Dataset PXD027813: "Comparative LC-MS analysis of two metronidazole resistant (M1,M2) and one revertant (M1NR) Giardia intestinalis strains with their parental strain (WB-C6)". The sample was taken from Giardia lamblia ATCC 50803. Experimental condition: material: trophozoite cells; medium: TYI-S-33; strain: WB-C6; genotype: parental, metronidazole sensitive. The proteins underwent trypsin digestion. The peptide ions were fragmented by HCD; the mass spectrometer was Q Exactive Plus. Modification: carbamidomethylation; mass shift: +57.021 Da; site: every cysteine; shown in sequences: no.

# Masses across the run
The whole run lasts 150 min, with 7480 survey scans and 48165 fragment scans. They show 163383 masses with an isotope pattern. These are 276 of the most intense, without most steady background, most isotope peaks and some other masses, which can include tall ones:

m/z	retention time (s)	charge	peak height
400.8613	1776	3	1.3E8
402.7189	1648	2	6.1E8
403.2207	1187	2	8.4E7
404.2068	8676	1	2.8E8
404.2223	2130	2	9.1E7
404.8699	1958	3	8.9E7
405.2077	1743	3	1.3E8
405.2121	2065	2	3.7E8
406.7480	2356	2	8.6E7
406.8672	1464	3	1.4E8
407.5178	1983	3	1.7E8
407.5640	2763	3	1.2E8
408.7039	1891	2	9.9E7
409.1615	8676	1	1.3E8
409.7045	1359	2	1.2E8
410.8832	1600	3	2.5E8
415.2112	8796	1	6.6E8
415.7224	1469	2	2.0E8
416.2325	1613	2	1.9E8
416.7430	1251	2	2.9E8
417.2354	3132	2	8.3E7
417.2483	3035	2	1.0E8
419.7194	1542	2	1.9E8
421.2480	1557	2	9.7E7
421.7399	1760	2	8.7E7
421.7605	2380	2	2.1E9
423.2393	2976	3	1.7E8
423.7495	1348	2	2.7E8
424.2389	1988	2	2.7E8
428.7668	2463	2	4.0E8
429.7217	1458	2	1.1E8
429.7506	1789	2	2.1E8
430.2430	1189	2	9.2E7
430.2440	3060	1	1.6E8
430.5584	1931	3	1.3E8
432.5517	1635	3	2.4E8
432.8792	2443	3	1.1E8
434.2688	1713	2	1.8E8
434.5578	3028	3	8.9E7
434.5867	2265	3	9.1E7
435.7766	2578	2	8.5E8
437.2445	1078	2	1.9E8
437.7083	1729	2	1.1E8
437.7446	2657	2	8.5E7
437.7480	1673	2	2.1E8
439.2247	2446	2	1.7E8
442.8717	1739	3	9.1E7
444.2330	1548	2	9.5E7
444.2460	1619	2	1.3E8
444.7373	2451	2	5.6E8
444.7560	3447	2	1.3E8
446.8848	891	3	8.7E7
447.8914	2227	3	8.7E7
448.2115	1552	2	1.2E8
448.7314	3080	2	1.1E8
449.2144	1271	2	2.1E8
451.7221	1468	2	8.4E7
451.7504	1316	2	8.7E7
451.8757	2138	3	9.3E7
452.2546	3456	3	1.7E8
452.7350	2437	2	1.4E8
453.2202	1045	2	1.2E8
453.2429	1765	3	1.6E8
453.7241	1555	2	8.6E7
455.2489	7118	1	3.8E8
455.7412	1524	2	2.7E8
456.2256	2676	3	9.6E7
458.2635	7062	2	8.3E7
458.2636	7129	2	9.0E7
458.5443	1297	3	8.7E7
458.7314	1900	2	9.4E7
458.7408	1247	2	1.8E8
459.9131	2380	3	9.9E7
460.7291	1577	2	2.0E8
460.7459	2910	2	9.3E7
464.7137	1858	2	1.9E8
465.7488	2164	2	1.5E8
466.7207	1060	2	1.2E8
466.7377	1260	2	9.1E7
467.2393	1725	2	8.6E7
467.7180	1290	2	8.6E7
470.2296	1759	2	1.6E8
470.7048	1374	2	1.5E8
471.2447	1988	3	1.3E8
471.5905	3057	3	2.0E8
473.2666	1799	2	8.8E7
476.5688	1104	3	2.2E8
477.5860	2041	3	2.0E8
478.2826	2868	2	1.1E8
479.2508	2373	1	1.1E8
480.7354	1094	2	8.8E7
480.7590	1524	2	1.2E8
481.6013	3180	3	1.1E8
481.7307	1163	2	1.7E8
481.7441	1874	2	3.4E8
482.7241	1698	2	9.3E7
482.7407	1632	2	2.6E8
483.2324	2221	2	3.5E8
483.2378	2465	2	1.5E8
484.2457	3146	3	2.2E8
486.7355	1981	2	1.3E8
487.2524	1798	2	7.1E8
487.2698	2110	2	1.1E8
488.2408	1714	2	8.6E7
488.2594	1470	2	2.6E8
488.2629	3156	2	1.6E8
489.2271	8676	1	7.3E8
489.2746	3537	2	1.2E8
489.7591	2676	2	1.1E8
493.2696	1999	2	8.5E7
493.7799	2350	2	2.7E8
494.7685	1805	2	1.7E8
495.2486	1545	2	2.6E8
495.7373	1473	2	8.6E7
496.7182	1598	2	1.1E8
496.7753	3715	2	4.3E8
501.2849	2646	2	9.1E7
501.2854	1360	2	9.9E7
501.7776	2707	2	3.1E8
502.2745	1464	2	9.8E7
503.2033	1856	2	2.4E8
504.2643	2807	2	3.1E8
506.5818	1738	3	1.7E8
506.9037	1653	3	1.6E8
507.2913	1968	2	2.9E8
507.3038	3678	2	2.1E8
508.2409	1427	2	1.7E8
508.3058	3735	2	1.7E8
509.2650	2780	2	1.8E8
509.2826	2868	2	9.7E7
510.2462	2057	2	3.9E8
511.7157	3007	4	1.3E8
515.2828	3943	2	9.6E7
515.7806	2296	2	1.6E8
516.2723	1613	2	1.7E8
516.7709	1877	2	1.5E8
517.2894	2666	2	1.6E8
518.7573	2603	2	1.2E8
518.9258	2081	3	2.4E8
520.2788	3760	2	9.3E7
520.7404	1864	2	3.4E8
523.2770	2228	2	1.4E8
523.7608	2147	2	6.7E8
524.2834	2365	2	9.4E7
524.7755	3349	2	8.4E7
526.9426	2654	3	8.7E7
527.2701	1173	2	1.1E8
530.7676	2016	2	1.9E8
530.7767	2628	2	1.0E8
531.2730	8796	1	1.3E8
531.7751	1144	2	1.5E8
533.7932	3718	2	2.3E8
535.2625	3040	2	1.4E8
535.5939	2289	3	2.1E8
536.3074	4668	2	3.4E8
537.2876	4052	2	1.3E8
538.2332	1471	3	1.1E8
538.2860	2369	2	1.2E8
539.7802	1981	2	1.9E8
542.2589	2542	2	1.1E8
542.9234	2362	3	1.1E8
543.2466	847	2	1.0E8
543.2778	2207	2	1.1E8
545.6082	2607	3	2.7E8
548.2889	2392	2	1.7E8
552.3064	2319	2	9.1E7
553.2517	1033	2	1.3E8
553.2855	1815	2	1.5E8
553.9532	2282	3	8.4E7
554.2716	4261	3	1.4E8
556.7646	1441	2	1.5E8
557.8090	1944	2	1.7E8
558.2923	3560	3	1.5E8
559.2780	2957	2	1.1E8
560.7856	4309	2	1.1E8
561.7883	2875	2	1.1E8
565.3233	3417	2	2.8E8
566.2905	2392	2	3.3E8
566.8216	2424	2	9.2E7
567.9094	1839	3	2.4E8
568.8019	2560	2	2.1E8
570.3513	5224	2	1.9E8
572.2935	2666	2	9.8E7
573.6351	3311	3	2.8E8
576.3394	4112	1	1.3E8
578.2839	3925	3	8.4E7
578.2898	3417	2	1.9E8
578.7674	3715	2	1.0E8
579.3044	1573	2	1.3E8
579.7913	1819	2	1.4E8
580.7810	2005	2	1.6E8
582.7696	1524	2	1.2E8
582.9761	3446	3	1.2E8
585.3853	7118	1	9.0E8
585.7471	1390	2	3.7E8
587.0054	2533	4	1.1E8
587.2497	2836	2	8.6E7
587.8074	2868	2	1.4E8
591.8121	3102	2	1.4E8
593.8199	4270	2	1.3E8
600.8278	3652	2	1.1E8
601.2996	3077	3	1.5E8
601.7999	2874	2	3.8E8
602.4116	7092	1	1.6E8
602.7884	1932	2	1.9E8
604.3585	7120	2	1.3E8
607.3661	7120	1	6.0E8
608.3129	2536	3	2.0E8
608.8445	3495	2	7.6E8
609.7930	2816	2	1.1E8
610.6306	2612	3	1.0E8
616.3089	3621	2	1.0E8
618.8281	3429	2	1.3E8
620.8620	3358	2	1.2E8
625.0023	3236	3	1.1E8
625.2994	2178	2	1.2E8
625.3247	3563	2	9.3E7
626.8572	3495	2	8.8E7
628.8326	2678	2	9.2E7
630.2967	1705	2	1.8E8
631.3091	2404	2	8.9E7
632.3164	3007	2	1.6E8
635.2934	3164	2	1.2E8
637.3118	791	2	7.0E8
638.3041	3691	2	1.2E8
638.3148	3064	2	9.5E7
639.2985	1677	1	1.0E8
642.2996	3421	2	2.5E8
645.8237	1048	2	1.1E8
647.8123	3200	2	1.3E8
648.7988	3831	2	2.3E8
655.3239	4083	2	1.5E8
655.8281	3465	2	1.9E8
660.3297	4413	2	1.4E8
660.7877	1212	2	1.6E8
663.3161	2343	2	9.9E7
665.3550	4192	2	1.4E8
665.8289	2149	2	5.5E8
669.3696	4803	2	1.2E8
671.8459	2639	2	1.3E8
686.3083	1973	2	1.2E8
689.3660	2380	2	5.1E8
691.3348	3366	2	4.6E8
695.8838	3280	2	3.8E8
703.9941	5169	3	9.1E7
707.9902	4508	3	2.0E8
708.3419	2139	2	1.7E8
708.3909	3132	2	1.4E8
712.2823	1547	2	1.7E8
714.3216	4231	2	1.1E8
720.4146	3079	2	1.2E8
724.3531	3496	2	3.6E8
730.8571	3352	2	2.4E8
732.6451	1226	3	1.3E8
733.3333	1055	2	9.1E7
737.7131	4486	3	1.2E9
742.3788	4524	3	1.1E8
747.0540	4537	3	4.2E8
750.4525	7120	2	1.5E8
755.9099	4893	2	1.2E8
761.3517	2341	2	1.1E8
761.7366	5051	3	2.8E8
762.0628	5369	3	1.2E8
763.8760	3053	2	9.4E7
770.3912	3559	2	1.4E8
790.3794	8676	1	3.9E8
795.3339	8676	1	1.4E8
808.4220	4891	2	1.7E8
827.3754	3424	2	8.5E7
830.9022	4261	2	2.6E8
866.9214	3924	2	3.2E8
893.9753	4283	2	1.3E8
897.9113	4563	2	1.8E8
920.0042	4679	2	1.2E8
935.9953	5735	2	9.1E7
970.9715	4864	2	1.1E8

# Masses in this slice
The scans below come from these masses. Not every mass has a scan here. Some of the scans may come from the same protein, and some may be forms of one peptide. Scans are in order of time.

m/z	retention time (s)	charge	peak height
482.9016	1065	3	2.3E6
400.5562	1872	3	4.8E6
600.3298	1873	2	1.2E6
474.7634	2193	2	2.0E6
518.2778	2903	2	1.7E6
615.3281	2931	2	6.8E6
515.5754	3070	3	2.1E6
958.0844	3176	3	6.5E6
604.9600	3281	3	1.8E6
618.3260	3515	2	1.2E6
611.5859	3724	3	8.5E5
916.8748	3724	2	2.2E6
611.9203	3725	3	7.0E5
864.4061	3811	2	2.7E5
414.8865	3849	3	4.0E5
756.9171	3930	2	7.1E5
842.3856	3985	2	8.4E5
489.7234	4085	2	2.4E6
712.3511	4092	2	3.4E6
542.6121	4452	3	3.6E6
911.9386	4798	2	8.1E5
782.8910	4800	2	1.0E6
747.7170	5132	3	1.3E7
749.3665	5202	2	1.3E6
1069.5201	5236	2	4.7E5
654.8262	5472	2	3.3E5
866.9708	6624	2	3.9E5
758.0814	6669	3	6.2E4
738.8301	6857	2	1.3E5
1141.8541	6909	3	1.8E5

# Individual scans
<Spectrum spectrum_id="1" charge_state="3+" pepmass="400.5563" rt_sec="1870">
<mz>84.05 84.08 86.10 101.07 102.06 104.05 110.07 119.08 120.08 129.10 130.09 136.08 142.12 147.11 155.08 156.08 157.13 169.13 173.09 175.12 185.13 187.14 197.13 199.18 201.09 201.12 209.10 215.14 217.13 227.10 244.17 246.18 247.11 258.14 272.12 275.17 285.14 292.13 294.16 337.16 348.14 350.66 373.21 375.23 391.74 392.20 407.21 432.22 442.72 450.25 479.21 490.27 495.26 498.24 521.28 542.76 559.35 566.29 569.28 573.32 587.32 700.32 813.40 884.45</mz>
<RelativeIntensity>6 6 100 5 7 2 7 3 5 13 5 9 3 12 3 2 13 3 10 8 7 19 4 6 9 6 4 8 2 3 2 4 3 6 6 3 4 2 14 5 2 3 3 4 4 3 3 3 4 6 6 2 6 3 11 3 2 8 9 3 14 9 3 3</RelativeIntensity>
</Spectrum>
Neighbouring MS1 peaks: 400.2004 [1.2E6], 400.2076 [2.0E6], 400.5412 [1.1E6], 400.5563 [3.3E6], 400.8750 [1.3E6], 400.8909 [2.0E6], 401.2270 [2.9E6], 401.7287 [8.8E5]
Assignments: {"147.11": "y1+ +K", "275.17": "y2+ +Q", "495.26": "y4+ +GY", "566.29": "y5+ +A", "209.10": "b2+ +AH", "337.16": "b3+ +Q", "450.25": "b4+ +L", "521.28": "b5+ +A", "129.10": "y1-H2O+", "130.09": "y1-NH3+", "258.14": "y2-NH3+", "157.13": "int(LA-CO)", "185.13": "int(LA)", "292.13": "int(YQ)", "84.05": "immonium Q-NH3", "84.08": "immonium K-NH3", "86.10": "immonium L/I", "101.07": "immonium Q", "110.07": "immonium H", "136.08": "immonium Y"}
Sequence: AHQLAIAGYQK 99%
From: Serine/threonine-protein phosphatase (GL50803_0015215, A8B748)

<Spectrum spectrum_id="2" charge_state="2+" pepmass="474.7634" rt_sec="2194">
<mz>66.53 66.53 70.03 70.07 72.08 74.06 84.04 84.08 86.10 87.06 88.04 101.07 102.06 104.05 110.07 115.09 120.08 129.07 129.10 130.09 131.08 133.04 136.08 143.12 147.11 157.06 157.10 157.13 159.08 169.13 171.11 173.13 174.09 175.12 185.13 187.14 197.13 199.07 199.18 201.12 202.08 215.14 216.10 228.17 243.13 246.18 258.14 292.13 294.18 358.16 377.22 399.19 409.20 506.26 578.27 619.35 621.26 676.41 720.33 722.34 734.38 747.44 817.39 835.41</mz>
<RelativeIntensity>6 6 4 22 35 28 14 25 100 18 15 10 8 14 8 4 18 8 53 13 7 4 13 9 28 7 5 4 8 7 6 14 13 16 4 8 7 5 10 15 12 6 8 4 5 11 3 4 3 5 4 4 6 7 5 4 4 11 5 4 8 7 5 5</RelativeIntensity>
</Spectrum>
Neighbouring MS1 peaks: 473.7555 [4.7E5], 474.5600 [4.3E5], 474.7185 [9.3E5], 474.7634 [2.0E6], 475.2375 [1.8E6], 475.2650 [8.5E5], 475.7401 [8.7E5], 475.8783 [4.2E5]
Assignments: {"147.11": "y1+ +K", "246.18": "y2+ +V", "676.41": "y6+", "747.44": "y7+ +A", "202.08": "b2+ +NS", "129.10": "y1-H2O+", "130.09": "y1-NH3+", "228.17": "y2-H2O+", "87.06": "a1+", "174.09": "a2+", "72.08": "immonium V", "84.08": "immonium K-NH3", "86.10": "immonium L/I", "104.05": "immonium M"}
Sequence: NSASIMVVK 99%
From: Serine/threonine-protein phosphatase (GL50803_0015215, A8B748)

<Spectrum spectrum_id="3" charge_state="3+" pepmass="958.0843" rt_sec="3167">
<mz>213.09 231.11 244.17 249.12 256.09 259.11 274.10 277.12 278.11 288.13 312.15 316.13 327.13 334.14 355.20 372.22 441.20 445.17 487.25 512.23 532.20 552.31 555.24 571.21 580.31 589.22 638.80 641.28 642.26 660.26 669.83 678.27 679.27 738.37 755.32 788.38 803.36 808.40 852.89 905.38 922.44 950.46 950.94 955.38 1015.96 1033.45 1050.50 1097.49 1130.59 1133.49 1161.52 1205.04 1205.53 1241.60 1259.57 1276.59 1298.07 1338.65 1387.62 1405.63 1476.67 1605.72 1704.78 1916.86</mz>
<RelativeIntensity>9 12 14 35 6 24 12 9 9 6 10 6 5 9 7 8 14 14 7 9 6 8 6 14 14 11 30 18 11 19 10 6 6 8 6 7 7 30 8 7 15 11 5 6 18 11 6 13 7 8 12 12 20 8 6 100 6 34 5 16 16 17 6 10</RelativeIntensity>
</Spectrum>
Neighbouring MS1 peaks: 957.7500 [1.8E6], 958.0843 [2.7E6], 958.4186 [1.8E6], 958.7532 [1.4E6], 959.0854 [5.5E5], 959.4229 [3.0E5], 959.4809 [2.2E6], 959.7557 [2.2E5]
Assignments: {"244.17": "y2+ +PK", "372.22": "y3+ +Q", "487.25": "y4+ +D", "808.40": "y7+ +PSH", "922.44": "y8+ +N", "1050.50": "y9+ +Q", "1276.59": "y11+ +PE", "638.80": "y11++", "1405.63": "y12+ +E", "1476.67": "y13+ +A", "1605.72": "y14+ +E", "803.36": "y14++", "1704.78": "y15+ +V", "852.89": "y15++", "1916.86": "y17+ +PD", "1015.96": "y18++ +N", "1097.49": "y19++ +Y", "1161.52": "y21++ +GA", "1205.04": "y22++ +S", "1298.07": "y24++ +GE", "277.12": "b2+ +EF", "334.14": "b3+ +G", "678.27": "b7+", "955.38": "b9+ +YN", "355.20": "y3-NH3+", "1259.57": "y11-NH3+", "1387.62": "y12-H2O+", "259.11": "b2-H2O+", "316.13": "b3-H2O+", "445.17": "b4-H2O+", "532.20": "b5-H2O+", "589.22": "b6-H2O+", "660.26": "b7-H2O+", "249.12": "a2+", "213.09": "int(PD)", "256.09": "int(GES-H2O)", "274.10": "int(GES)", "278.11": "int(YN)", "312.15": "int(PDV)", "327.13": "int(NPD)", "441.20": "int(PDVE)", "512.23": "int(PDVEA)", "641.28": "int(PDVEAE)", "679.27": "b7+ isotope", "1205.53": "y22++ isotope"}
Sequence: EFGESGAYNPDVEAEPEQNPSHDQPK as its M+1 isotope 99%
From: Vacuolar protein sorting 4b (GL50803_0016795, A0A644FA59)

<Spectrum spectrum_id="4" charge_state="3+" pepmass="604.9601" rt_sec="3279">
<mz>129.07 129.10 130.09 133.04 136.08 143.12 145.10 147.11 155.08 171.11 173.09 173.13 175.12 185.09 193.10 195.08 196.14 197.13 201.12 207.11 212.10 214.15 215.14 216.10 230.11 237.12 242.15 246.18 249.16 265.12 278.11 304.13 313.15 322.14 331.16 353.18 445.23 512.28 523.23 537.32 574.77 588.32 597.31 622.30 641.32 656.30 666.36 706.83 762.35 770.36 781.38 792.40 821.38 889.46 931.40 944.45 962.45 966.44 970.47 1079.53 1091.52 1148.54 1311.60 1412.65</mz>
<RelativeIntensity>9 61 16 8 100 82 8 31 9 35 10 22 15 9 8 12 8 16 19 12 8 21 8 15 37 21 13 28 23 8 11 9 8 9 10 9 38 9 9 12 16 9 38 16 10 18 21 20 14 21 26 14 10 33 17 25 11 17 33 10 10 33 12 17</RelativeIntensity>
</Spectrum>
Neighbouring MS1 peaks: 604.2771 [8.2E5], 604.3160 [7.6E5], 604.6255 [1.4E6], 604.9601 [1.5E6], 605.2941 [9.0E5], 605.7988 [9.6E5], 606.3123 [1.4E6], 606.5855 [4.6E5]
Assignments: {"147.11": "y1+ +K", "537.32": "y4+ +AYR", "666.36": "y5+ +E", "781.38": "y6+ +D", "944.45": "y7+ +Y", "1091.52": "y8+ +F", "1148.54": "y9+ +G", "574.77": "y9++", "1311.60": "y10+ +Y", "656.30": "y10++", "1412.65": "y11+ +T", "706.83": "y11++", "821.38": "y13++ +TQ", "171.11": "b2+ +AV", "129.10": "y1-H2O+", "130.09": "y1-NH3+", "762.35": "y12-NH3++", "143.12": "a2+", "304.13": "int(TYG-H2O)", "313.15": "int(TQT-H2O)", "322.14": "int(TYG)", "331.16": "int(TQT)", "136.08": "immonium Y"}
Sequence: AVTQTYGFYDEAYRK as its M+1 isotope 99%
From: Serine/threonine-protein phosphatase (GL50803_0015215, A8B748)

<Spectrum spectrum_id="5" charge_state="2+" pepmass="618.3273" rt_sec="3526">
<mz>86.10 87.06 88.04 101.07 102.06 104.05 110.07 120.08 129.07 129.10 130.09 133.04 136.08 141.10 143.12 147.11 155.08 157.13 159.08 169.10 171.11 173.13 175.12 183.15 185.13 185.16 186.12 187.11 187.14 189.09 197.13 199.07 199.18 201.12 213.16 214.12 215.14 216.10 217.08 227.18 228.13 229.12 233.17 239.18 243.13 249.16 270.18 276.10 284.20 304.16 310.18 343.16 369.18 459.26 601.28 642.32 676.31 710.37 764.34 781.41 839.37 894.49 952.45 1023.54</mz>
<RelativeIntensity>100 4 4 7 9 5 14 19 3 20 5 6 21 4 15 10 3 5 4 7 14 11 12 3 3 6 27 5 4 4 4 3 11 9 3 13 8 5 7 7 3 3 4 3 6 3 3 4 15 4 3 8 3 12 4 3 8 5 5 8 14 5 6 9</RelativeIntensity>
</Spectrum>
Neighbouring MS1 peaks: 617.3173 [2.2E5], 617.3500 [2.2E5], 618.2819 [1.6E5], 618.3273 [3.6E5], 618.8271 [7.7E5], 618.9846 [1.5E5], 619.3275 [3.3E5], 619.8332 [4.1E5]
Assignments: {"147.11": "y1+ +K", "459.26": "y5+", "676.31": "y7+ +GC", "839.37": "y8+ +Y", "952.45": "y9+ +L", "171.11": "b2+ +GI", "284.20": "b3+ +L", "129.10": "y1-H2O+", "130.09": "y1-NH3+", "186.12": "y2-H2O+", "187.11": "y2-NH3+", "601.28": "y6-H2O+", "143.12": "a2+", "155.08": "int(PG)", "159.08": "int(GT)", "199.18": "int(IL-CO)", "216.10": "int(GTG)", "227.18": "int(IL)", "86.10": "immonium L/I", "133.04": "immonium C(cam)", "136.08": "immonium Y"}
Sequence: GILLYGCPGTGK 99%
From: Vacuolar protein sorting 4b (GL50803_0016795, A0A644FA59)

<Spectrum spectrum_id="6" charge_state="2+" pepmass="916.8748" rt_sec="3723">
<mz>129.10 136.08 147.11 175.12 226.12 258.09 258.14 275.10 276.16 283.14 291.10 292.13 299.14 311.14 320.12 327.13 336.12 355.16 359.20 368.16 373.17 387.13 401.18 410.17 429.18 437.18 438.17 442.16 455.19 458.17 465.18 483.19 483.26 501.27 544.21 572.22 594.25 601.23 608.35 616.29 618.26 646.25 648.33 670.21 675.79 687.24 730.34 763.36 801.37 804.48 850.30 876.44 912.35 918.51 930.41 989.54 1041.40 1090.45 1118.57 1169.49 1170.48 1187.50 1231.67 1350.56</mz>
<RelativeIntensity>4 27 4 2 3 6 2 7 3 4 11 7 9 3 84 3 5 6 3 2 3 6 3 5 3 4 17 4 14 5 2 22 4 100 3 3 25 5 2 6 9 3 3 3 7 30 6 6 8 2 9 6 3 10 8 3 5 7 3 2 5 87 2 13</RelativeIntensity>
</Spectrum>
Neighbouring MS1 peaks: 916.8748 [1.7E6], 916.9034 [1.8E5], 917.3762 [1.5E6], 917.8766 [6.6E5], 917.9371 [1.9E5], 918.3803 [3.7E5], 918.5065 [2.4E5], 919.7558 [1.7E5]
Assignments: {"147.11": "y1+ +K", "276.16": "y2+ +E", "501.27": "y5+ +PGA", "616.29": "y6+ +D", "730.34": "y7+ +N", "801.37": "y8+ +A", "930.41": "y9+ +E", "1090.45": "y10+ +C", "1187.50": "y11+ +P", "594.25": "y11++", "1350.56": "y12+ +Y", "675.79": "y12++", "320.12": "b3+ +DGF", "483.19": "b4+ +Y", "646.25": "b5+ +Y", "129.10": "y1-H2O+", "258.14": "y2-H2O+", "483.26": "y5-H2O+", "1169.49": "y11-H2O+", "1170.48": "y11-NH3+", "465.18": "b4-H2O+", "292.13": "a3+", "455.19": "a4+", "618.26": "a5+", "226.12": "int(PGA)", "258.09": "int(PC)", "283.14": "int(FY-CO)", "299.14": "int(YY-CO)", "311.14": "int(FY)", "327.13": "int(YY)", "355.16": "int(PGAE)", "368.16": "int(GFY)", "387.13": "int(PCE)", "458.17": "int(PCEA)", "572.22": "int(PCEAN)", "687.24": "int(PCEAND)", "136.08": "immonium Y"}
Sequence: DGFYYPCEANDPGAEK 99%
From: Vacuolar protein sorting 4b (GL50803_0016795, A0A644FA59)

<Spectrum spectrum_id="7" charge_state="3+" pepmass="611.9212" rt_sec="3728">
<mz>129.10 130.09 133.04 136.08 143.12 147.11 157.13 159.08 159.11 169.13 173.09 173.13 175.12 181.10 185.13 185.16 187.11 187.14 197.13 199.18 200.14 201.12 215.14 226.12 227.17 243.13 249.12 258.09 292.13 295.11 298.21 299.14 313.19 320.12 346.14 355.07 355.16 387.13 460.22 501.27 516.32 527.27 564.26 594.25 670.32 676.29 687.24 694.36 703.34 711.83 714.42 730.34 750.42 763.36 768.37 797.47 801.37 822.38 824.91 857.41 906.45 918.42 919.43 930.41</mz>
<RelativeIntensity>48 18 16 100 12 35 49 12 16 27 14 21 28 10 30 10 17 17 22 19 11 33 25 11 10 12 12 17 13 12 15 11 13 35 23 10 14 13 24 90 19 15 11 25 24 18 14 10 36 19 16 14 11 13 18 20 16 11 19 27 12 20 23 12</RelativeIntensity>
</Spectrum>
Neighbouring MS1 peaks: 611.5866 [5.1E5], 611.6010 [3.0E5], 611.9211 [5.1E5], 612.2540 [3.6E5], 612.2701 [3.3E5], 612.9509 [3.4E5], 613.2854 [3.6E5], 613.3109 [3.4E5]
Assignments: {"147.11": "y1+ +K", "501.27": "y5+", "730.34": "y7+ +ND", "801.37": "y8+ +A", "930.41": "y9+ +E", "594.25": "y11++ +PC", "320.12": "b3+ +DGF", "129.10": "y1-H2O+", "130.09": "y1-NH3+", "292.13": "a3+", "226.12": "int(PGA)", "355.16": "int(PGAE)", "387.13": "int(PCE)", "687.24": "int(PCEAND)", "133.04": "immonium C(cam)", "136.08": "immonium Y"}
Sequence: DGFYYPCEANDPGAEK as its M+1 isotope 90%
From: Vacuolar protein sorting 4b (GL50803_0016795, A0A644FA59)

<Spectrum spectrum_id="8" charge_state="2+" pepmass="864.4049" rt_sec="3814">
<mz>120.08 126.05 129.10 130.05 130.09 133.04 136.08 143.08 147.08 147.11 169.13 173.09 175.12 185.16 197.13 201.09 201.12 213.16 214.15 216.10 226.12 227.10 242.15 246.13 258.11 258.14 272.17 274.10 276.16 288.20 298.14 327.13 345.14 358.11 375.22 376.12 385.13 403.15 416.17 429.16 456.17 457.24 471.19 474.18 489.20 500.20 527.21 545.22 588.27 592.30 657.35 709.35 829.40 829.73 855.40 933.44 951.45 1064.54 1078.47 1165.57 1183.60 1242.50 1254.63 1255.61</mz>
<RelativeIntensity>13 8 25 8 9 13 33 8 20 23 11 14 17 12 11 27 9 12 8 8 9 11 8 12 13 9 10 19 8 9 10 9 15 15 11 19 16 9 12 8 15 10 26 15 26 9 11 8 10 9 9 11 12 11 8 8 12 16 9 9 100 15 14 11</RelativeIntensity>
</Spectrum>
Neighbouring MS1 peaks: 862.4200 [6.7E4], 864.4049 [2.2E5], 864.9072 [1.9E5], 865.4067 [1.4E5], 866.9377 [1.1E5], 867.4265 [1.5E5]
Assignments: {"457.24": "y4+", "657.35": "y6+ +SI", "1183.60": "y11+", "592.30": "y11++", "1254.63": "y12+ +A", "201.09": "b2+ +AE", "403.15": "b4+ +SD", "474.18": "b5+ +A", "545.22": "b6+ +A", "1165.57": "y11-H2O+", "385.13": "b4-H2O+", "456.17": "b5-H2O+", "527.21": "b6-H2O+", "173.09": "a2+", "855.40": "precursor-H2O++", "258.11": "int(DAA)", "274.10": "int(SDA)", "345.14": "int(SDAA)"}
Sequence: AESDAAPSDNLSISHLT 85%
From: Uncharacterized protein (GL50803_0014400, D3KGH1)

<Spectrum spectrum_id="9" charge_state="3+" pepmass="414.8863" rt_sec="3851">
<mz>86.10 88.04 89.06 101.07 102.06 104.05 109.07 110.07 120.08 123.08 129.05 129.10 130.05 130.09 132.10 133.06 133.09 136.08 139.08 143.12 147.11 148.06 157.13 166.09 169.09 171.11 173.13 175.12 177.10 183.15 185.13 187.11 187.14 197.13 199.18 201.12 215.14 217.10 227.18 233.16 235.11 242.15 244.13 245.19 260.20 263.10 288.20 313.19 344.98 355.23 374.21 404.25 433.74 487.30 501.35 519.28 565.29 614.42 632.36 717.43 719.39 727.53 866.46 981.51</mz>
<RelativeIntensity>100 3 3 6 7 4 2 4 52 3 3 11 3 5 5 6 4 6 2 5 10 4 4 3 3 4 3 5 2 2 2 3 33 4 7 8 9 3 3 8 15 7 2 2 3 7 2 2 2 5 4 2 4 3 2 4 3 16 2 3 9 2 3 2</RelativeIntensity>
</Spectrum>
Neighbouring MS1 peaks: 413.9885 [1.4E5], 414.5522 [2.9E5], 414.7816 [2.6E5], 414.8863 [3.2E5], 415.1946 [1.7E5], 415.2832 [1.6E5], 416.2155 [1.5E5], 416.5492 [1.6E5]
Assignments: {"147.11": "y1+ +K", "404.25": "y3+ +KE", "519.28": "y4+ +D", "632.36": "y5+ +I", "719.39": "y6+ +S", "866.46": "y7+ +F", "433.74": "y7++", "129.10": "y1-H2O+", "130.09": "y1-NH3+", "233.16": "a2+", "173.13": "int(SI-CO)", "201.12": "int(SI)", "217.10": "int(FS-H2O)", "235.11": "int(FS)", "244.13": "int(DK)", "263.10": "int(FD)", "86.10": "immonium L/I", "88.04": "immonium D", "102.06": "immonium E", "120.08": "immonium F"}
Sequence: LFDFSIDKEK as its M+1 isotope 90%
From: Uncharacterized protein (GL50803_0016037, D3KG16)

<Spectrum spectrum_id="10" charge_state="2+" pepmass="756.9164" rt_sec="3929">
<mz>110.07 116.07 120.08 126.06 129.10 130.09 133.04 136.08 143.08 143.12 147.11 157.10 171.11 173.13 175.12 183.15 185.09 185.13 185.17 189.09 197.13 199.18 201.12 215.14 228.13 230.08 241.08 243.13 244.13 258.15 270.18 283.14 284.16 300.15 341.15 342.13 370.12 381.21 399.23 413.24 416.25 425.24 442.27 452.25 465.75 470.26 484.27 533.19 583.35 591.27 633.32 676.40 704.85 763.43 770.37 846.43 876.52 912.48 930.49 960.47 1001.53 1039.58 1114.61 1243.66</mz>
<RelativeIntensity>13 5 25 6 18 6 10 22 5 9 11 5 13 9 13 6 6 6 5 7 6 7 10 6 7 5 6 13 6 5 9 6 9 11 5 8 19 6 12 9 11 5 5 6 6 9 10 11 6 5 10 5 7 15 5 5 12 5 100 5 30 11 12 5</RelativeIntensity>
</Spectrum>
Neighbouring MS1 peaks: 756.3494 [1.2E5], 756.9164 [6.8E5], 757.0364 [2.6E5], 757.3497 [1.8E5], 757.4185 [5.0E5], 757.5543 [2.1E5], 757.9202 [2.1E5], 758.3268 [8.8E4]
Assignments: {"147.11": "y1+ +K", "633.32": "y5+", "930.49": "y8+ +PSI", "465.75": "y8++", "1001.53": "y9+ +A", "1114.61": "y10+ +L", "1243.66": "y11+ +E", "157.10": "b2+ +VG", "270.18": "b3+ +L", "399.23": "b4+ +E", "583.35": "b6+ +LA", "130.09": "y1-NH3+", "258.15": "y2-H2O+", "912.48": "y8-H2O+", "381.21": "b4-H2O+", "129.10": "a2+", "300.15": "int(GLE)", "413.24": "int(GLEL)"}
Sequence: VGLELAPSITQQEK 99%
From: Uncharacterized protein (GL50803_0016037, D3KG16)

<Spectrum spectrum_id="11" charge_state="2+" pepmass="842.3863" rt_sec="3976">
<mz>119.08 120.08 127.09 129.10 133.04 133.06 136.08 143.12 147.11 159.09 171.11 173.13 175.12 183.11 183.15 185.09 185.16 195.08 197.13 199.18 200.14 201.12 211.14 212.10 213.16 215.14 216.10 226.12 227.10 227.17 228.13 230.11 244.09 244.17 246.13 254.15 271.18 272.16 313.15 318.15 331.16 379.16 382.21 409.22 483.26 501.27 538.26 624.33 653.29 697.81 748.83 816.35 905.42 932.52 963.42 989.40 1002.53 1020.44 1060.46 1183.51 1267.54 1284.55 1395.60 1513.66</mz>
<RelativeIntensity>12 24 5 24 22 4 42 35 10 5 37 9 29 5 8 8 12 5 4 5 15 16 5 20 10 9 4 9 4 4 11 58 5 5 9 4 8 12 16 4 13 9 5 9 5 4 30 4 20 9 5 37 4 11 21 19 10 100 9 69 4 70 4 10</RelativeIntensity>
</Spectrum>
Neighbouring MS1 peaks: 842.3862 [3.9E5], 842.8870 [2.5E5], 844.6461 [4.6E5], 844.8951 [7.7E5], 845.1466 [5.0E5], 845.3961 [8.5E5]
Assignments: {"175.12": "y1+ +R", "409.22": "y3+ +AY", "538.26": "y4+ +E", "653.29": "y5+ +D", "816.35": "y6+ +Y", "963.42": "y7+ +F", "1020.44": "y8+ +G", "1183.51": "y9+ +Y", "1284.55": "y10+ +T", "1513.66": "y12+ +TQ", "171.11": "b2+ +AV", "272.16": "b3+ +T", "501.27": "b5+ +QT", "1267.54": "y10-NH3+", "697.81": "y11-H2O++", "748.83": "y12-NH3++", "254.15": "b3-H2O+", "382.21": "b4-H2O+", "483.26": "b5-H2O+", "143.12": "a2+", "244.17": "a3+", "173.13": "int(VT-CO)", "183.11": "int(VT-H2O)", "201.12": "int(VT)", "212.10": "int(TQ-H2O)", "230.11": "int(TQ)", "313.15": "int(TQT-H2O)", "331.16": "int(TQT)", "120.08": "immonium F", "136.08": "immonium Y"}
Sequence: AVTQTYGFYDEAYR 99%
From: Serine/threonine-protein phosphatase (GL50803_0015215, A8B748)

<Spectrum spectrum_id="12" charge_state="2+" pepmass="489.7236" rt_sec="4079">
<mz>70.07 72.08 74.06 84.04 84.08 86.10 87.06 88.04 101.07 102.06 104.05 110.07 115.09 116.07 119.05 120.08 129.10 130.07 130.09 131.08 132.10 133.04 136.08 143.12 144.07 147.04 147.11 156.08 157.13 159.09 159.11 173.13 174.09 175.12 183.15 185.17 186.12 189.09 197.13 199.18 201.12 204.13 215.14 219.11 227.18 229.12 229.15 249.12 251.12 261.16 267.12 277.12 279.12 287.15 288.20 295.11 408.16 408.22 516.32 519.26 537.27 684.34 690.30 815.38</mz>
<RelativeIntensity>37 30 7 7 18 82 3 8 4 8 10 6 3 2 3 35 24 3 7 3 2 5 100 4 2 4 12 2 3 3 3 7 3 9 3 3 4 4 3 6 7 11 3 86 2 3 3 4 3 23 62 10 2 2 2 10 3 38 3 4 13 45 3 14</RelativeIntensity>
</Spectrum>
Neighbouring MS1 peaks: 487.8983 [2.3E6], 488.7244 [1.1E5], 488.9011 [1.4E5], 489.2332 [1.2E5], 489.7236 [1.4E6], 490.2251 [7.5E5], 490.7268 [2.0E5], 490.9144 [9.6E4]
Assignments: {"147.11": "y1+ +K", "204.13": "y2+ +G", "261.16": "y3+ +G", "408.22": "y4+ +F", "537.27": "y5+ +E", "684.34": "y6+ +F", "815.38": "y7+ +M", "295.11": "b2+ +YM", "129.10": "y1-H2O+", "130.09": "y1-NH3+", "186.12": "y2-H2O+", "519.26": "y5-H2O+", "267.12": "a2+", "249.12": "int(FE-CO)", "251.12": "int(MF-CO)", "277.12": "int(FE)", "279.12": "int(MF)", "84.04": "immonium E-H2O", "84.08": "immonium K-NH3", "102.06": "immonium E", "104.05": "immonium M", "120.08": "immonium F", "136.08": "immonium Y"}
Sequence: YMFEFGGK 99%
From: Serine/threonine-protein phosphatase (GL50803_0015215, A8B748)

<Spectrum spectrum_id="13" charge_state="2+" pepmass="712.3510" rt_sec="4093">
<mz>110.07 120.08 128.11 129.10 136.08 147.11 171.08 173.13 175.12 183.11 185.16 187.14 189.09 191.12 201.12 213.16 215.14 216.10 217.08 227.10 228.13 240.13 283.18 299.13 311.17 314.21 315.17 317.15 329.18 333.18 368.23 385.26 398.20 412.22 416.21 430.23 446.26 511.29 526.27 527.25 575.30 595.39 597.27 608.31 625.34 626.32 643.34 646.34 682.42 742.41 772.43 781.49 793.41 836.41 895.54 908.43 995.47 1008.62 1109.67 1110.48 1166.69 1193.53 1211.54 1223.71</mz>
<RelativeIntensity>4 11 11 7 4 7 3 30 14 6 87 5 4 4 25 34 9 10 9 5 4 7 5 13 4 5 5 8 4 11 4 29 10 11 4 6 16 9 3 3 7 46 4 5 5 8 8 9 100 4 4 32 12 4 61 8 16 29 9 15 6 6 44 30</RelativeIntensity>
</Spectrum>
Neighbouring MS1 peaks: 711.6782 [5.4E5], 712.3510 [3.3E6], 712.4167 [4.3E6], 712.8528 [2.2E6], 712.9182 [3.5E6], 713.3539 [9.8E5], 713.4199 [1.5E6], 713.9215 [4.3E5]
Assignments: {"147.11": "y1+ +K", "333.18": "y3+ +GE", "446.26": "y4+ +L", "575.30": "y5+ +E", "646.34": "y6+ +A", "793.41": "y7+ +F", "908.43": "y8+ +D", "995.47": "y9+ +S", "1211.54": "y11+ +TD", "213.16": "b2+ +VL", "314.21": "b3+ +T", "129.10": "y1-H2O+", "315.17": "y3-H2O+", "1193.53": "y11-H2O+", "597.27": "y11-H2O++", "185.16": "a2+", "120.08": "immonium F"}
Sequence: VLTDSDFAELGEK 99%
From: Vacuolar protein sorting 4b (GL50803_0016795, A0A644FA59)

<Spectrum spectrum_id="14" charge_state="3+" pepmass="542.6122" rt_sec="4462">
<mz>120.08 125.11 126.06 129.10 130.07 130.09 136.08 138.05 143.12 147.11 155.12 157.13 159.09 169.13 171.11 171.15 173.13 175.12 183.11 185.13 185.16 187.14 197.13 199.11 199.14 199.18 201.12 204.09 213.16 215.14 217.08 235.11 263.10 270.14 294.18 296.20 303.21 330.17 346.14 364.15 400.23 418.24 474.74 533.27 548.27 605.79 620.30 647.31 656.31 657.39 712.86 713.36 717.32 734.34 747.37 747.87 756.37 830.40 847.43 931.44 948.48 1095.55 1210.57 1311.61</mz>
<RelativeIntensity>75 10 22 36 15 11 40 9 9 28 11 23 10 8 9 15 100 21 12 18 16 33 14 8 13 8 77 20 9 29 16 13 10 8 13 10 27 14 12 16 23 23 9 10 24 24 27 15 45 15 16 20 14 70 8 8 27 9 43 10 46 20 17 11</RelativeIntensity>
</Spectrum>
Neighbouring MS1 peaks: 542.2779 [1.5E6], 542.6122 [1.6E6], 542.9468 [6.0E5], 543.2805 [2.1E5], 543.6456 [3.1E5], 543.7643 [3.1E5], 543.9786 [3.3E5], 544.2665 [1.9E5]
Assignments: {"147.11": "y1+ +K", "303.21": "y2+ +R", "418.24": "y3+ +D", "533.27": "y4+ +D", "620.30": "y5+ +S", "734.34": "y6+ +N", "847.43": "y7+ +L", "948.48": "y8+ +T", "474.74": "y8++", "1095.55": "y9+ +F", "548.27": "y9++", "1210.57": "y10+ +D", "605.79": "y10++", "1311.61": "y11+ +T", "656.31": "y11++", "712.86": "y12++ +L", "756.37": "y13++ +S", "201.12": "b2+ +LS", "129.10": "y1-H2O+", "130.09": "y1-NH3+", "400.23": "y3-H2O+", "717.32": "y6-NH3+", "830.40": "y7-NH3+", "931.44": "y8-NH3+", "647.31": "y11-H2O++", "747.37": "y13-H2O++", "183.11": "b2-H2O+", "296.20": "b3-H2O+", "173.13": "a2+", "187.14": "int(LT-CO)", "197.13": "int(LT-H2O)", "215.14": "int(LT)", "217.08": "int(TD)", "235.11": "int(DF-CO)", "263.10": "int(DF)", "330.17": "int(LTD)", "346.14": "int(TDF-H2O)", "364.15": "int(TDF)", "120.08": "immonium F", "713.36": "y12++ isotope", "747.87": "y13-H2O++ isotope"}
Sequence: LSLTDFTLNSDDRK as its M+1 isotope 99%
From: Vacuolar protein sorting 4b (GL50803_0016795, A0A644FA59)

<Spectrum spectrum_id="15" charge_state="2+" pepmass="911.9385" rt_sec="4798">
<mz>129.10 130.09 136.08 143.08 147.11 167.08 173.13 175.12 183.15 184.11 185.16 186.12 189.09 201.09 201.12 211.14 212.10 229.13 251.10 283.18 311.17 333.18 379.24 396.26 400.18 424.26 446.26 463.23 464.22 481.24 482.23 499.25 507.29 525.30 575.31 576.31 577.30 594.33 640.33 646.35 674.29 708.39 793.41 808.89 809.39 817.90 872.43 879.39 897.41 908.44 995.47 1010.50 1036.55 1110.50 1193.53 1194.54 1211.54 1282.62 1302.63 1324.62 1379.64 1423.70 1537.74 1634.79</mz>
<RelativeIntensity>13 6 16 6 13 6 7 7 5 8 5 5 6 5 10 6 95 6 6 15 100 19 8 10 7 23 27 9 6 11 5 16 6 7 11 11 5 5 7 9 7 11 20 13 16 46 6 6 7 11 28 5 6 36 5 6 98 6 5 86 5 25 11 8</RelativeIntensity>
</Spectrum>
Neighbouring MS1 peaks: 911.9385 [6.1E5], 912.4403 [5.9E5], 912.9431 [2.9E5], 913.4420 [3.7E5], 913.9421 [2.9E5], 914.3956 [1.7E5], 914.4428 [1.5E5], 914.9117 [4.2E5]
Against scan 13, the neutral mass is about 399.17 Da heavier. Shared peaks include scan 13's y3+, y4+, y5+, y6+, y7+, y8+, y9+ and y11+.
Assignments: {"147.11": "y1+ +K", "333.18": "y3+ +GE", "446.26": "y4+ +L", "575.31": "y5+ +E", "646.35": "y6+ +A", "793.41": "y7+ +F", "908.44": "y8+ +D", "995.47": "y9+ +S", "1110.50": "y10+ +D", "1211.54": "y11+ +T", "1324.62": "y12+ +L", "1423.70": "y13+ +V", "1537.74": "y14+ +N", "1634.79": "y15+ +P", "817.90": "y15++", "189.09": "b2+ +ST", "400.18": "b4+ +PN", "499.25": "b5+ +V", "129.10": "y1-H2O+", "130.09": "y1-NH3+", "1193.53": "y11-H2O+", "808.89": "y15-H2O++", "809.39": "y15-NH3++", "481.24": "b5-H2O+", "594.33": "b6-H2O+", "184.11": "int(PN-CO)", "201.09": "int(AE)", "212.10": "int(PN)", "311.17": "int(PNV)", "424.26": "int(PNVL)", "525.30": "int(PNVLT)", "1194.54": "y11-H2O+ isotope"}
Sequence: STPNVLTDSDFAELGEK 99%
From: Vacuolar protein sorting 4b (GL50803_0016795, A0A644FA59)

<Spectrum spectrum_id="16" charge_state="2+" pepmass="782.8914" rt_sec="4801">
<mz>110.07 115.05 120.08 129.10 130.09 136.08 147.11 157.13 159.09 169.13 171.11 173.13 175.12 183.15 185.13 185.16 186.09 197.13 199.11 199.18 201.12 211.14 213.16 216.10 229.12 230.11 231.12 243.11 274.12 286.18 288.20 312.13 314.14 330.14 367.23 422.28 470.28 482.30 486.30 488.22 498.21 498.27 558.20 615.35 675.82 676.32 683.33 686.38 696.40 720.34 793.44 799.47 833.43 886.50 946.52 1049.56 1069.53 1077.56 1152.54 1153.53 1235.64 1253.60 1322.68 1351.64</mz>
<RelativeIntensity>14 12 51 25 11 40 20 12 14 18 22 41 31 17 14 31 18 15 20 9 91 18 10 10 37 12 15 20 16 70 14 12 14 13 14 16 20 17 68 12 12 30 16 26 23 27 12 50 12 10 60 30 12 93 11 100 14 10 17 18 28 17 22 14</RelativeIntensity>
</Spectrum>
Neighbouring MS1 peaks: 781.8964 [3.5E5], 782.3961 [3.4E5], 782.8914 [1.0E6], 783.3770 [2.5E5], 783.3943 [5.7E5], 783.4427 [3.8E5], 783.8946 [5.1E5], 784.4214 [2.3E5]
Assignments: {"175.12": "y1+ +R", "288.20": "y2+ +L", "486.30": "y4+ +PT", "615.35": "y5+ +E", "686.38": "y6+ +A", "799.47": "y7+ +L", "886.50": "y8+ +S", "1049.56": "y9+ +Y", "1235.64": "y10+ +W", "1322.68": "y11+ +S", "115.05": "b2+ +GG", "243.11": "b3+ +Q", "330.14": "b4+ +S", "312.13": "b4-H2O+", "498.21": "b5-H2O+", "136.08": "immonium Y", "159.09": "immonium W"}
Sequence: GGQSWYSLAEPTLR 99%
From: Uncharacterized protein (GL50803_0010572, A8BK53)

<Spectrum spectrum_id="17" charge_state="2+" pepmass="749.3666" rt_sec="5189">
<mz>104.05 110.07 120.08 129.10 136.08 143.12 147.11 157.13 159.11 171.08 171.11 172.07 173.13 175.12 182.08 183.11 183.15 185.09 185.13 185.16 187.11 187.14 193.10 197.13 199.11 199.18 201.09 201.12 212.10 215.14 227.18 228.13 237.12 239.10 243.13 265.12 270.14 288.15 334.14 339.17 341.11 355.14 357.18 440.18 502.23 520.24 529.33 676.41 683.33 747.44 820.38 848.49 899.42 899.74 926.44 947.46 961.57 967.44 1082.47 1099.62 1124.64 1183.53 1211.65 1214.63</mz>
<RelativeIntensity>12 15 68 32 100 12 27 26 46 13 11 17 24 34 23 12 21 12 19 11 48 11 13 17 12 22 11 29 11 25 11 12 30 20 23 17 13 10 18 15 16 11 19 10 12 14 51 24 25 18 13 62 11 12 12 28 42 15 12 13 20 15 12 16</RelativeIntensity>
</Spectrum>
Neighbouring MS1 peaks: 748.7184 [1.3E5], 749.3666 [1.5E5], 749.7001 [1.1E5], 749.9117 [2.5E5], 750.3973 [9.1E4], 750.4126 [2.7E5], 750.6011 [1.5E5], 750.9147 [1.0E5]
Assignments: {"175.12": "y1+ +R", "820.38": "y7+", "967.44": "y8+ +F", "1082.47": "y9+ +D", "201.12": "b2+ +LS", "183.11": "b2-H2O+", "173.13": "a2+", "120.08": "immonium F"}
Sequence: LSLTDFTLNSDDR as its M+1 isotope 90%
From: Vacuolar protein sorting 4b (GL50803_0016795, A0A644FA59)

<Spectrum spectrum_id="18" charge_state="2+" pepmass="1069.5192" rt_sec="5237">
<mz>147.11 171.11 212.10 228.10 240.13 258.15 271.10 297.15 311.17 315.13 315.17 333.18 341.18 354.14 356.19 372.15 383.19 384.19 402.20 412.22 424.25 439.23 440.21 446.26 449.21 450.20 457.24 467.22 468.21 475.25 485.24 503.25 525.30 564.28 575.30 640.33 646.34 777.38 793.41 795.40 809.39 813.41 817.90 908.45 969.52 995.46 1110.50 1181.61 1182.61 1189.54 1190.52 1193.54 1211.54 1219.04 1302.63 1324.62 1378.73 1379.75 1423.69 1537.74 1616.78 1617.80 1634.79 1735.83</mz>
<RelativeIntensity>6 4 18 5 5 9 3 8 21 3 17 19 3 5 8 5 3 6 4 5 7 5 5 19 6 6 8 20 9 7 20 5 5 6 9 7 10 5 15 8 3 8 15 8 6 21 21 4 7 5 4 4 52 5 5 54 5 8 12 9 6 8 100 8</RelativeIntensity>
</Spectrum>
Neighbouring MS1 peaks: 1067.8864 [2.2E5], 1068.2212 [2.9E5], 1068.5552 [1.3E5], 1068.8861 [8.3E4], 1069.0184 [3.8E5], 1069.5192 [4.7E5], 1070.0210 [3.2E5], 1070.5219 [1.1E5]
Assignments: {"147.11": "y1+ +K", "333.18": "y3+ +GE", "446.26": "y4+ +L", "575.30": "y5+ +E", "646.34": "y6+ +A", "793.41": "y7+ +F", "908.45": "y8+ +D", "995.46": "y9+ +S", "1110.50": "y10+ +D", "1211.54": "y11+ +T", "1324.62": "y12+ +L", "1423.69": "y13+ +V", "1537.74": "y14+ +N", "1634.79": "y15+ +P", "817.90": "y15++", "1735.83": "y16+ +T", "258.15": "b3+ +SGI", "315.17": "b4+ +G", "402.20": "b5+ +S", "503.25": "b6+ +T", "813.41": "b9+ +PNV", "1193.54": "y11-H2O+", "1616.78": "y15-H2O+", "809.39": "y15-NH3++", "240.13": "b3-H2O+", "297.15": "b4-H2O+", "384.19": "b5-H2O+", "485.24": "b6-H2O+", "795.40": "b9-H2O+", "475.25": "a6+", "171.11": "int(GI)", "212.10": "int(PN)", "311.17": "int(PNV)", "412.22": "int(TPNV)", "424.25": "int(PNVL)", "525.30": "int(PNVLT)", "640.33": "int(PNVLTD)"}
Sequence: SGIGSTPNVLTDSDFAELGEK as its M+1 isotope 99%
From: Vacuolar protein sorting 4b (GL50803_0016795, A0A644FA59)

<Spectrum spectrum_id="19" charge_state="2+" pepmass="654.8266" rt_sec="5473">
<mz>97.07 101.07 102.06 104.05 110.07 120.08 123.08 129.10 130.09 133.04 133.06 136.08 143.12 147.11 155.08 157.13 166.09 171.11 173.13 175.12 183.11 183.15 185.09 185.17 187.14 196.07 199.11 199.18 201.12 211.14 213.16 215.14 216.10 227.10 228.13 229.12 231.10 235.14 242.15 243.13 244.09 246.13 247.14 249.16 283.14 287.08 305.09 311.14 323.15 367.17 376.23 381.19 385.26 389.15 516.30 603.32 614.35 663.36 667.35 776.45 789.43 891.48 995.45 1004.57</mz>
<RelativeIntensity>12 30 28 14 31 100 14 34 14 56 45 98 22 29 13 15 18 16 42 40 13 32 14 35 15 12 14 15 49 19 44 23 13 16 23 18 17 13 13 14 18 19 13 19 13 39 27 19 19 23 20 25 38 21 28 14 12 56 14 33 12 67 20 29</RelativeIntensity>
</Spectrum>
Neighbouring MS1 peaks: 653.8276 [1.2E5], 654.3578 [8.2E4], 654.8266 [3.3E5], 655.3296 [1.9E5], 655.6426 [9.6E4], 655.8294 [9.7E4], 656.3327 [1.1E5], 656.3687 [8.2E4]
Assignments: {"175.12": "y1+ +R", "385.26": "y3+ +PI", "516.30": "y4+ +M", "663.36": "y5+ +F", "776.45": "y6+ +I", "891.48": "y7+ +D", "1004.57": "y8+ +L", "305.09": "b3+ +GSC", "287.08": "b3-H2O+", "389.15": "int(CLD)", "104.05": "immonium M", "120.08": "immonium F", "133.04": "immonium C(cam)"}
Sequence: GSCLDIFMPIR 99%
From: Uncharacterized protein (GL50803_0016037, D3KG16)

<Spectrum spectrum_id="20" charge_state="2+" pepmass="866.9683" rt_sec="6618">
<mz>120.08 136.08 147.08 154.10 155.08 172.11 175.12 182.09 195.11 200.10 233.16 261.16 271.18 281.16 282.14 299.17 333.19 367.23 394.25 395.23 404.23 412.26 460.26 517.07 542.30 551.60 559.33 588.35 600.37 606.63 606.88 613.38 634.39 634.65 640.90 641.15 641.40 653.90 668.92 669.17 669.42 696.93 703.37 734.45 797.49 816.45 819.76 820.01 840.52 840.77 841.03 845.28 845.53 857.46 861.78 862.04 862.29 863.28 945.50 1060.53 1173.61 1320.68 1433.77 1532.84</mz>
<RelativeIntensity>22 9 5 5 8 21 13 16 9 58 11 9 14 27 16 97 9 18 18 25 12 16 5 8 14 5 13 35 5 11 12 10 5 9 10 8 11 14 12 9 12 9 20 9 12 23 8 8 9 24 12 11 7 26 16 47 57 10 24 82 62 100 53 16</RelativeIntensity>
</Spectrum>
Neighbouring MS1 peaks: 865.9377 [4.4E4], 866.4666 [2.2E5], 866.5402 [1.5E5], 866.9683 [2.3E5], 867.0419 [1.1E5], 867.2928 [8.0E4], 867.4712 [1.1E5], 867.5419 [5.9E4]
Assignments: {"175.12": "y1+ +R", "333.19": "y3+ +SA", "404.23": "y4+ +A", "588.35": "y6+ +AL", "703.37": "y7+ +D", "816.45": "y8+ +I", "945.50": "y9+ +E", "1060.53": "y10+ +D", "1173.61": "y11+ +I", "1320.68": "y12+ +F", "1433.77": "y13+ +I", "1532.84": "y14+ +V", "200.10": "b2+ +QA", "299.17": "b3+ +V", "412.26": "b4+ +I", "559.33": "b5+ +F", "182.09": "b2-H2O+", "281.16": "b3-H2O+", "282.14": "b3-NH3+", "394.25": "b4-H2O+", "395.23": "b4-NH3+", "542.30": "b5-NH3+", "172.11": "a2+", "271.18": "a3+", "857.46": "precursor-H2O++", "233.16": "int(IF-CO)", "261.16": "int(IF)", "120.08": "immonium F"}
Sequence: QAVIFIDEIDALASAR as its M+1 isotope 99%
From: Vacuolar protein sorting 4b (GL50803_0016795, A0A644FA59)

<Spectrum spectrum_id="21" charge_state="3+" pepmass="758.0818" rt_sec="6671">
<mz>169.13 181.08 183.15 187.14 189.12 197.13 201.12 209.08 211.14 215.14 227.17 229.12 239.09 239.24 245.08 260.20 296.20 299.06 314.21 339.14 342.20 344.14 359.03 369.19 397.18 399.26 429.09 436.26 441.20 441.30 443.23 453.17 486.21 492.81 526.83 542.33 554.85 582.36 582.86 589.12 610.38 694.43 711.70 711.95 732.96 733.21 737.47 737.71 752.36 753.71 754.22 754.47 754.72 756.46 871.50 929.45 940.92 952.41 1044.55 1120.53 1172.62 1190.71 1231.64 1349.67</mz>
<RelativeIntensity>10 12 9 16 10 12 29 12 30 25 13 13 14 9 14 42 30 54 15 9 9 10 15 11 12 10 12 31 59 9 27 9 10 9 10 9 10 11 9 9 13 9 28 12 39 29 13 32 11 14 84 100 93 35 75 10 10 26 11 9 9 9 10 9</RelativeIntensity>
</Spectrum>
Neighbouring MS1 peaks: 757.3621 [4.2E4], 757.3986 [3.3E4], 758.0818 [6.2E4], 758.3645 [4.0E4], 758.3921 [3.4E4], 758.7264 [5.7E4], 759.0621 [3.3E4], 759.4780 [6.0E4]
Assignments: {"260.20": "y2+ +LK", "756.46": "y7+", "1044.55": "y9+ +CQ", "1172.62": "y10+ +Q", "201.12": "b2+ +LS", "314.21": "b3+ +L", "542.33": "b5+ +ID", "296.20": "b3-H2O+"}
Sequence: LSLIDILTTEQCQNSPVVLK as its M+1 isotope 85%
From: Uncharacterized protein (GL50803_0015399, D3KGK9)

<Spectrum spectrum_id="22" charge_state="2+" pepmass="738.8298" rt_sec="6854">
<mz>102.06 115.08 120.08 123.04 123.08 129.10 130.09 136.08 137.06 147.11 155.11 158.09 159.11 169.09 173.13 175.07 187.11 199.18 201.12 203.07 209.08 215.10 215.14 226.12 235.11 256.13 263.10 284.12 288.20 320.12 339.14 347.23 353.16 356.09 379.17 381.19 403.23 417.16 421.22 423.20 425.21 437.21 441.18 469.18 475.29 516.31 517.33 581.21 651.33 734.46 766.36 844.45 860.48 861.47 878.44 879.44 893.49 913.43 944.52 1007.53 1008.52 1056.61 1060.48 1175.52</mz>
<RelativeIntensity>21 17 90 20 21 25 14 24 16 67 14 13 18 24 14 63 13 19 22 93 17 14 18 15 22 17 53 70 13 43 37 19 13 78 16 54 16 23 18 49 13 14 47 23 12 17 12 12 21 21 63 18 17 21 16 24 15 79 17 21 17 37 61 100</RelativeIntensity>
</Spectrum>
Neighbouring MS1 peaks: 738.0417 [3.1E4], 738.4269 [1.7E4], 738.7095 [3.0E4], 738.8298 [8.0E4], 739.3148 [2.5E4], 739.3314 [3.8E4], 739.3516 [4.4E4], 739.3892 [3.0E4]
Assignments: {"147.11": "y1+ +K", "651.33": "y5+", "766.36": "y6+ +D", "913.43": "y7+ +F", "1060.48": "y8+ +F", "1175.52": "y9+ +D", "203.07": "b2+ +DS", "417.16": "b4+ +VD", "129.10": "y1-H2O+", "130.09": "y1-NH3+", "284.12": "b3-H2O+", "175.07": "a2+", "102.06": "immonium E", "120.08": "immonium F"}
Sequence: DSVDFFDDLFEK 99%
From: Uncharacterized protein (GL50803_0015399, D3KGK9)

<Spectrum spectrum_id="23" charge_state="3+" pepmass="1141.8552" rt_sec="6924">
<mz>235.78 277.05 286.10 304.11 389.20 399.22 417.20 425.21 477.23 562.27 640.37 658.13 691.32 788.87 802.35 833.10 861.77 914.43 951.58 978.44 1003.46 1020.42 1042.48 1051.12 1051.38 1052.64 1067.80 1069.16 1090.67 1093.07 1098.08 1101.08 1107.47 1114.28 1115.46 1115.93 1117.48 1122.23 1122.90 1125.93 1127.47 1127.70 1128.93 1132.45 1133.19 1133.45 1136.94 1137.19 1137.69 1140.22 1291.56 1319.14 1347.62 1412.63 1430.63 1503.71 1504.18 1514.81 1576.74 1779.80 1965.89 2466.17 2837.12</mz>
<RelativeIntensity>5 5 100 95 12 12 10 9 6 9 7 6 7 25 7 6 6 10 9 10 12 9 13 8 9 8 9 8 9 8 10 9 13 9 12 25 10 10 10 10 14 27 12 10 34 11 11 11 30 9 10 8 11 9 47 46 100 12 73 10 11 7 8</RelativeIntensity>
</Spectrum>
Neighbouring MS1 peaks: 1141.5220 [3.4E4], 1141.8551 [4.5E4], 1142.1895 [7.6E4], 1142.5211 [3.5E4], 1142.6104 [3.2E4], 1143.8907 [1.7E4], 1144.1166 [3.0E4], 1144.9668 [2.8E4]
Assignments: {"425.21": "y3+ +SYR", "562.27": "y4+ +H", "691.32": "y5+ +E", "978.44": "y7+ +TW", "1576.74": "y13+", "788.87": "y13++", "304.11": "b3+ +SSE", "417.20": "b4+ +I", "286.10": "b3-H2O+", "389.20": "a4+"}
Sequence: SSEIPSEGPFADLQWSDPSTALETWEHSYR as its M+1 isotope 80% / SSEIPSEGPFADLQ[+0.9840]WSDPSTALETWEHSYR 5%
Either deamidation, or the instrument picked a heavier isotope.
From: Serine/threonine-protein phosphatase (GL50803_0015215, A8B748)

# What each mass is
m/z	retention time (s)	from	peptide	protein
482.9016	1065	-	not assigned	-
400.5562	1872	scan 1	AHQLAIAGYQK	Serine/threonine-protein phosphatase (A8B748)
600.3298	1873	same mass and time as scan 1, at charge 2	AHQLAIAGYQK	Serine/threonine-protein phosphatase (A8B748)
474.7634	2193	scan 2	NSASIMVVK	Serine/threonine-protein phosphatase (A8B748)
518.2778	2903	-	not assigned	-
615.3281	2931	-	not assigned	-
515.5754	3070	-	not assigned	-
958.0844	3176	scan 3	EFGESGAYNPDVEAEPEQNPSHDQPK as its M+1 isotope	Vacuolar protein sorting 4b (A0A644FA59)
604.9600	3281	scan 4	AVTQTYGFYDEAYRK as its M+1 isotope	Serine/threonine-protein phosphatase (A8B748)
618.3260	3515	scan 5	GILLYGCPGTGK	Vacuolar protein sorting 4b (A0A644FA59)
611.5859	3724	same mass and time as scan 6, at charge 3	DGFYYPCEANDPGAEK	Vacuolar protein sorting 4b (A0A644FA59)
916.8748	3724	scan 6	DGFYYPCEANDPGAEK	Vacuolar protein sorting 4b (A0A644FA59)
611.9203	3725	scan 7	DGFYYPCEANDPGAEK as its M+1 isotope	Vacuolar protein sorting 4b (A0A644FA59)
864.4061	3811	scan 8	AESDAAPSDNLSISHLT	Uncharacterized protein (D3KGH1)
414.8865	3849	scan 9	LFDFSIDKEK as its M+1 isotope	Uncharacterized protein (D3KG16)
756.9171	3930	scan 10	VGLELAPSITQQEK	Uncharacterized protein (D3KG16)
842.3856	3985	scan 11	AVTQTYGFYDEAYR	Serine/threonine-protein phosphatase (A8B748)
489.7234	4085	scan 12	YMFEFGGK	Serine/threonine-protein phosphatase (A8B748)
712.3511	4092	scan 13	VLTDSDFAELGEK	Vacuolar protein sorting 4b (A0A644FA59)
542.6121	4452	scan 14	LSLTDFTLNSDDRK as its M+1 isotope	Vacuolar protein sorting 4b (A0A644FA59)
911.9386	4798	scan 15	STPNVLTDSDFAELGEK	Vacuolar protein sorting 4b (A0A644FA59)
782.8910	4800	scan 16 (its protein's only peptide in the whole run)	GGQSWYSLAEPTLR	Uncharacterized protein (A8BK53) (rests on one peptide)
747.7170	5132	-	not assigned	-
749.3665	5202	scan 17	LSLTDFTLNSDDR as its M+1 isotope	Vacuolar protein sorting 4b (A0A644FA59)
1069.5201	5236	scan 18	SGIGSTPNVLTDSDFAELGEK as its M+1 isotope	Vacuolar protein sorting 4b (A0A644FA59)
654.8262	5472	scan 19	GSCLDIFMPIR	Uncharacterized protein (D3KG16)
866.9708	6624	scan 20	QAVIFIDEIDALASAR as its M+1 isotope	Vacuolar protein sorting 4b (A0A644FA59)
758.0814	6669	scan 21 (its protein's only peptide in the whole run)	LSLIDILTTEQCQNSPVVLK as its M+1 isotope	Uncharacterized protein (D3KGK9) (rests on one peptide)
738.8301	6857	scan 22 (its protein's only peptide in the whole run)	DSVDFFDDLFEK	Uncharacterized protein (D3KGK9) (rests on one peptide)
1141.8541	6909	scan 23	SSEIPSEGPFADLQWSDPSTALETWEHSYR as its M+1 isotope (uncertain)	Serine/threonine-protein phosphatase (A8B748)

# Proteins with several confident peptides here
- Scans 1, 2, 4, 11, 12 and 23: 6 peptides of Serine/threonine-protein phosphatase (GL50803_0015215, A8B748). These scans cover residues 63-70, 119-133, 183-212, 238-248 and 269-277 of its 310 residues.
- Scans 3, 5, 6, 7, 13, 14, 15, 17, 18 and 20: 9 peptides of Vacuolar protein sorting 4b (GL50803_0016795, A0A644FA59). These scans cover residues 159-170, 217-232, 302-322, 356-385 and 421-446 of its 483 residues.
- Scans 9, 10 and 19: 3 peptides of Uncharacterized protein (GL50803_0016037, D3KG16). These scans cover residues 685-694, 916-926 and 1479-1492 of its 1568 residues.
- Scans 21 and 22: 2 peptides of Uncharacterized protein (GL50803_0015399, D3KGK9). These scans cover residues 363-382 and 736-747 of its 984 residues.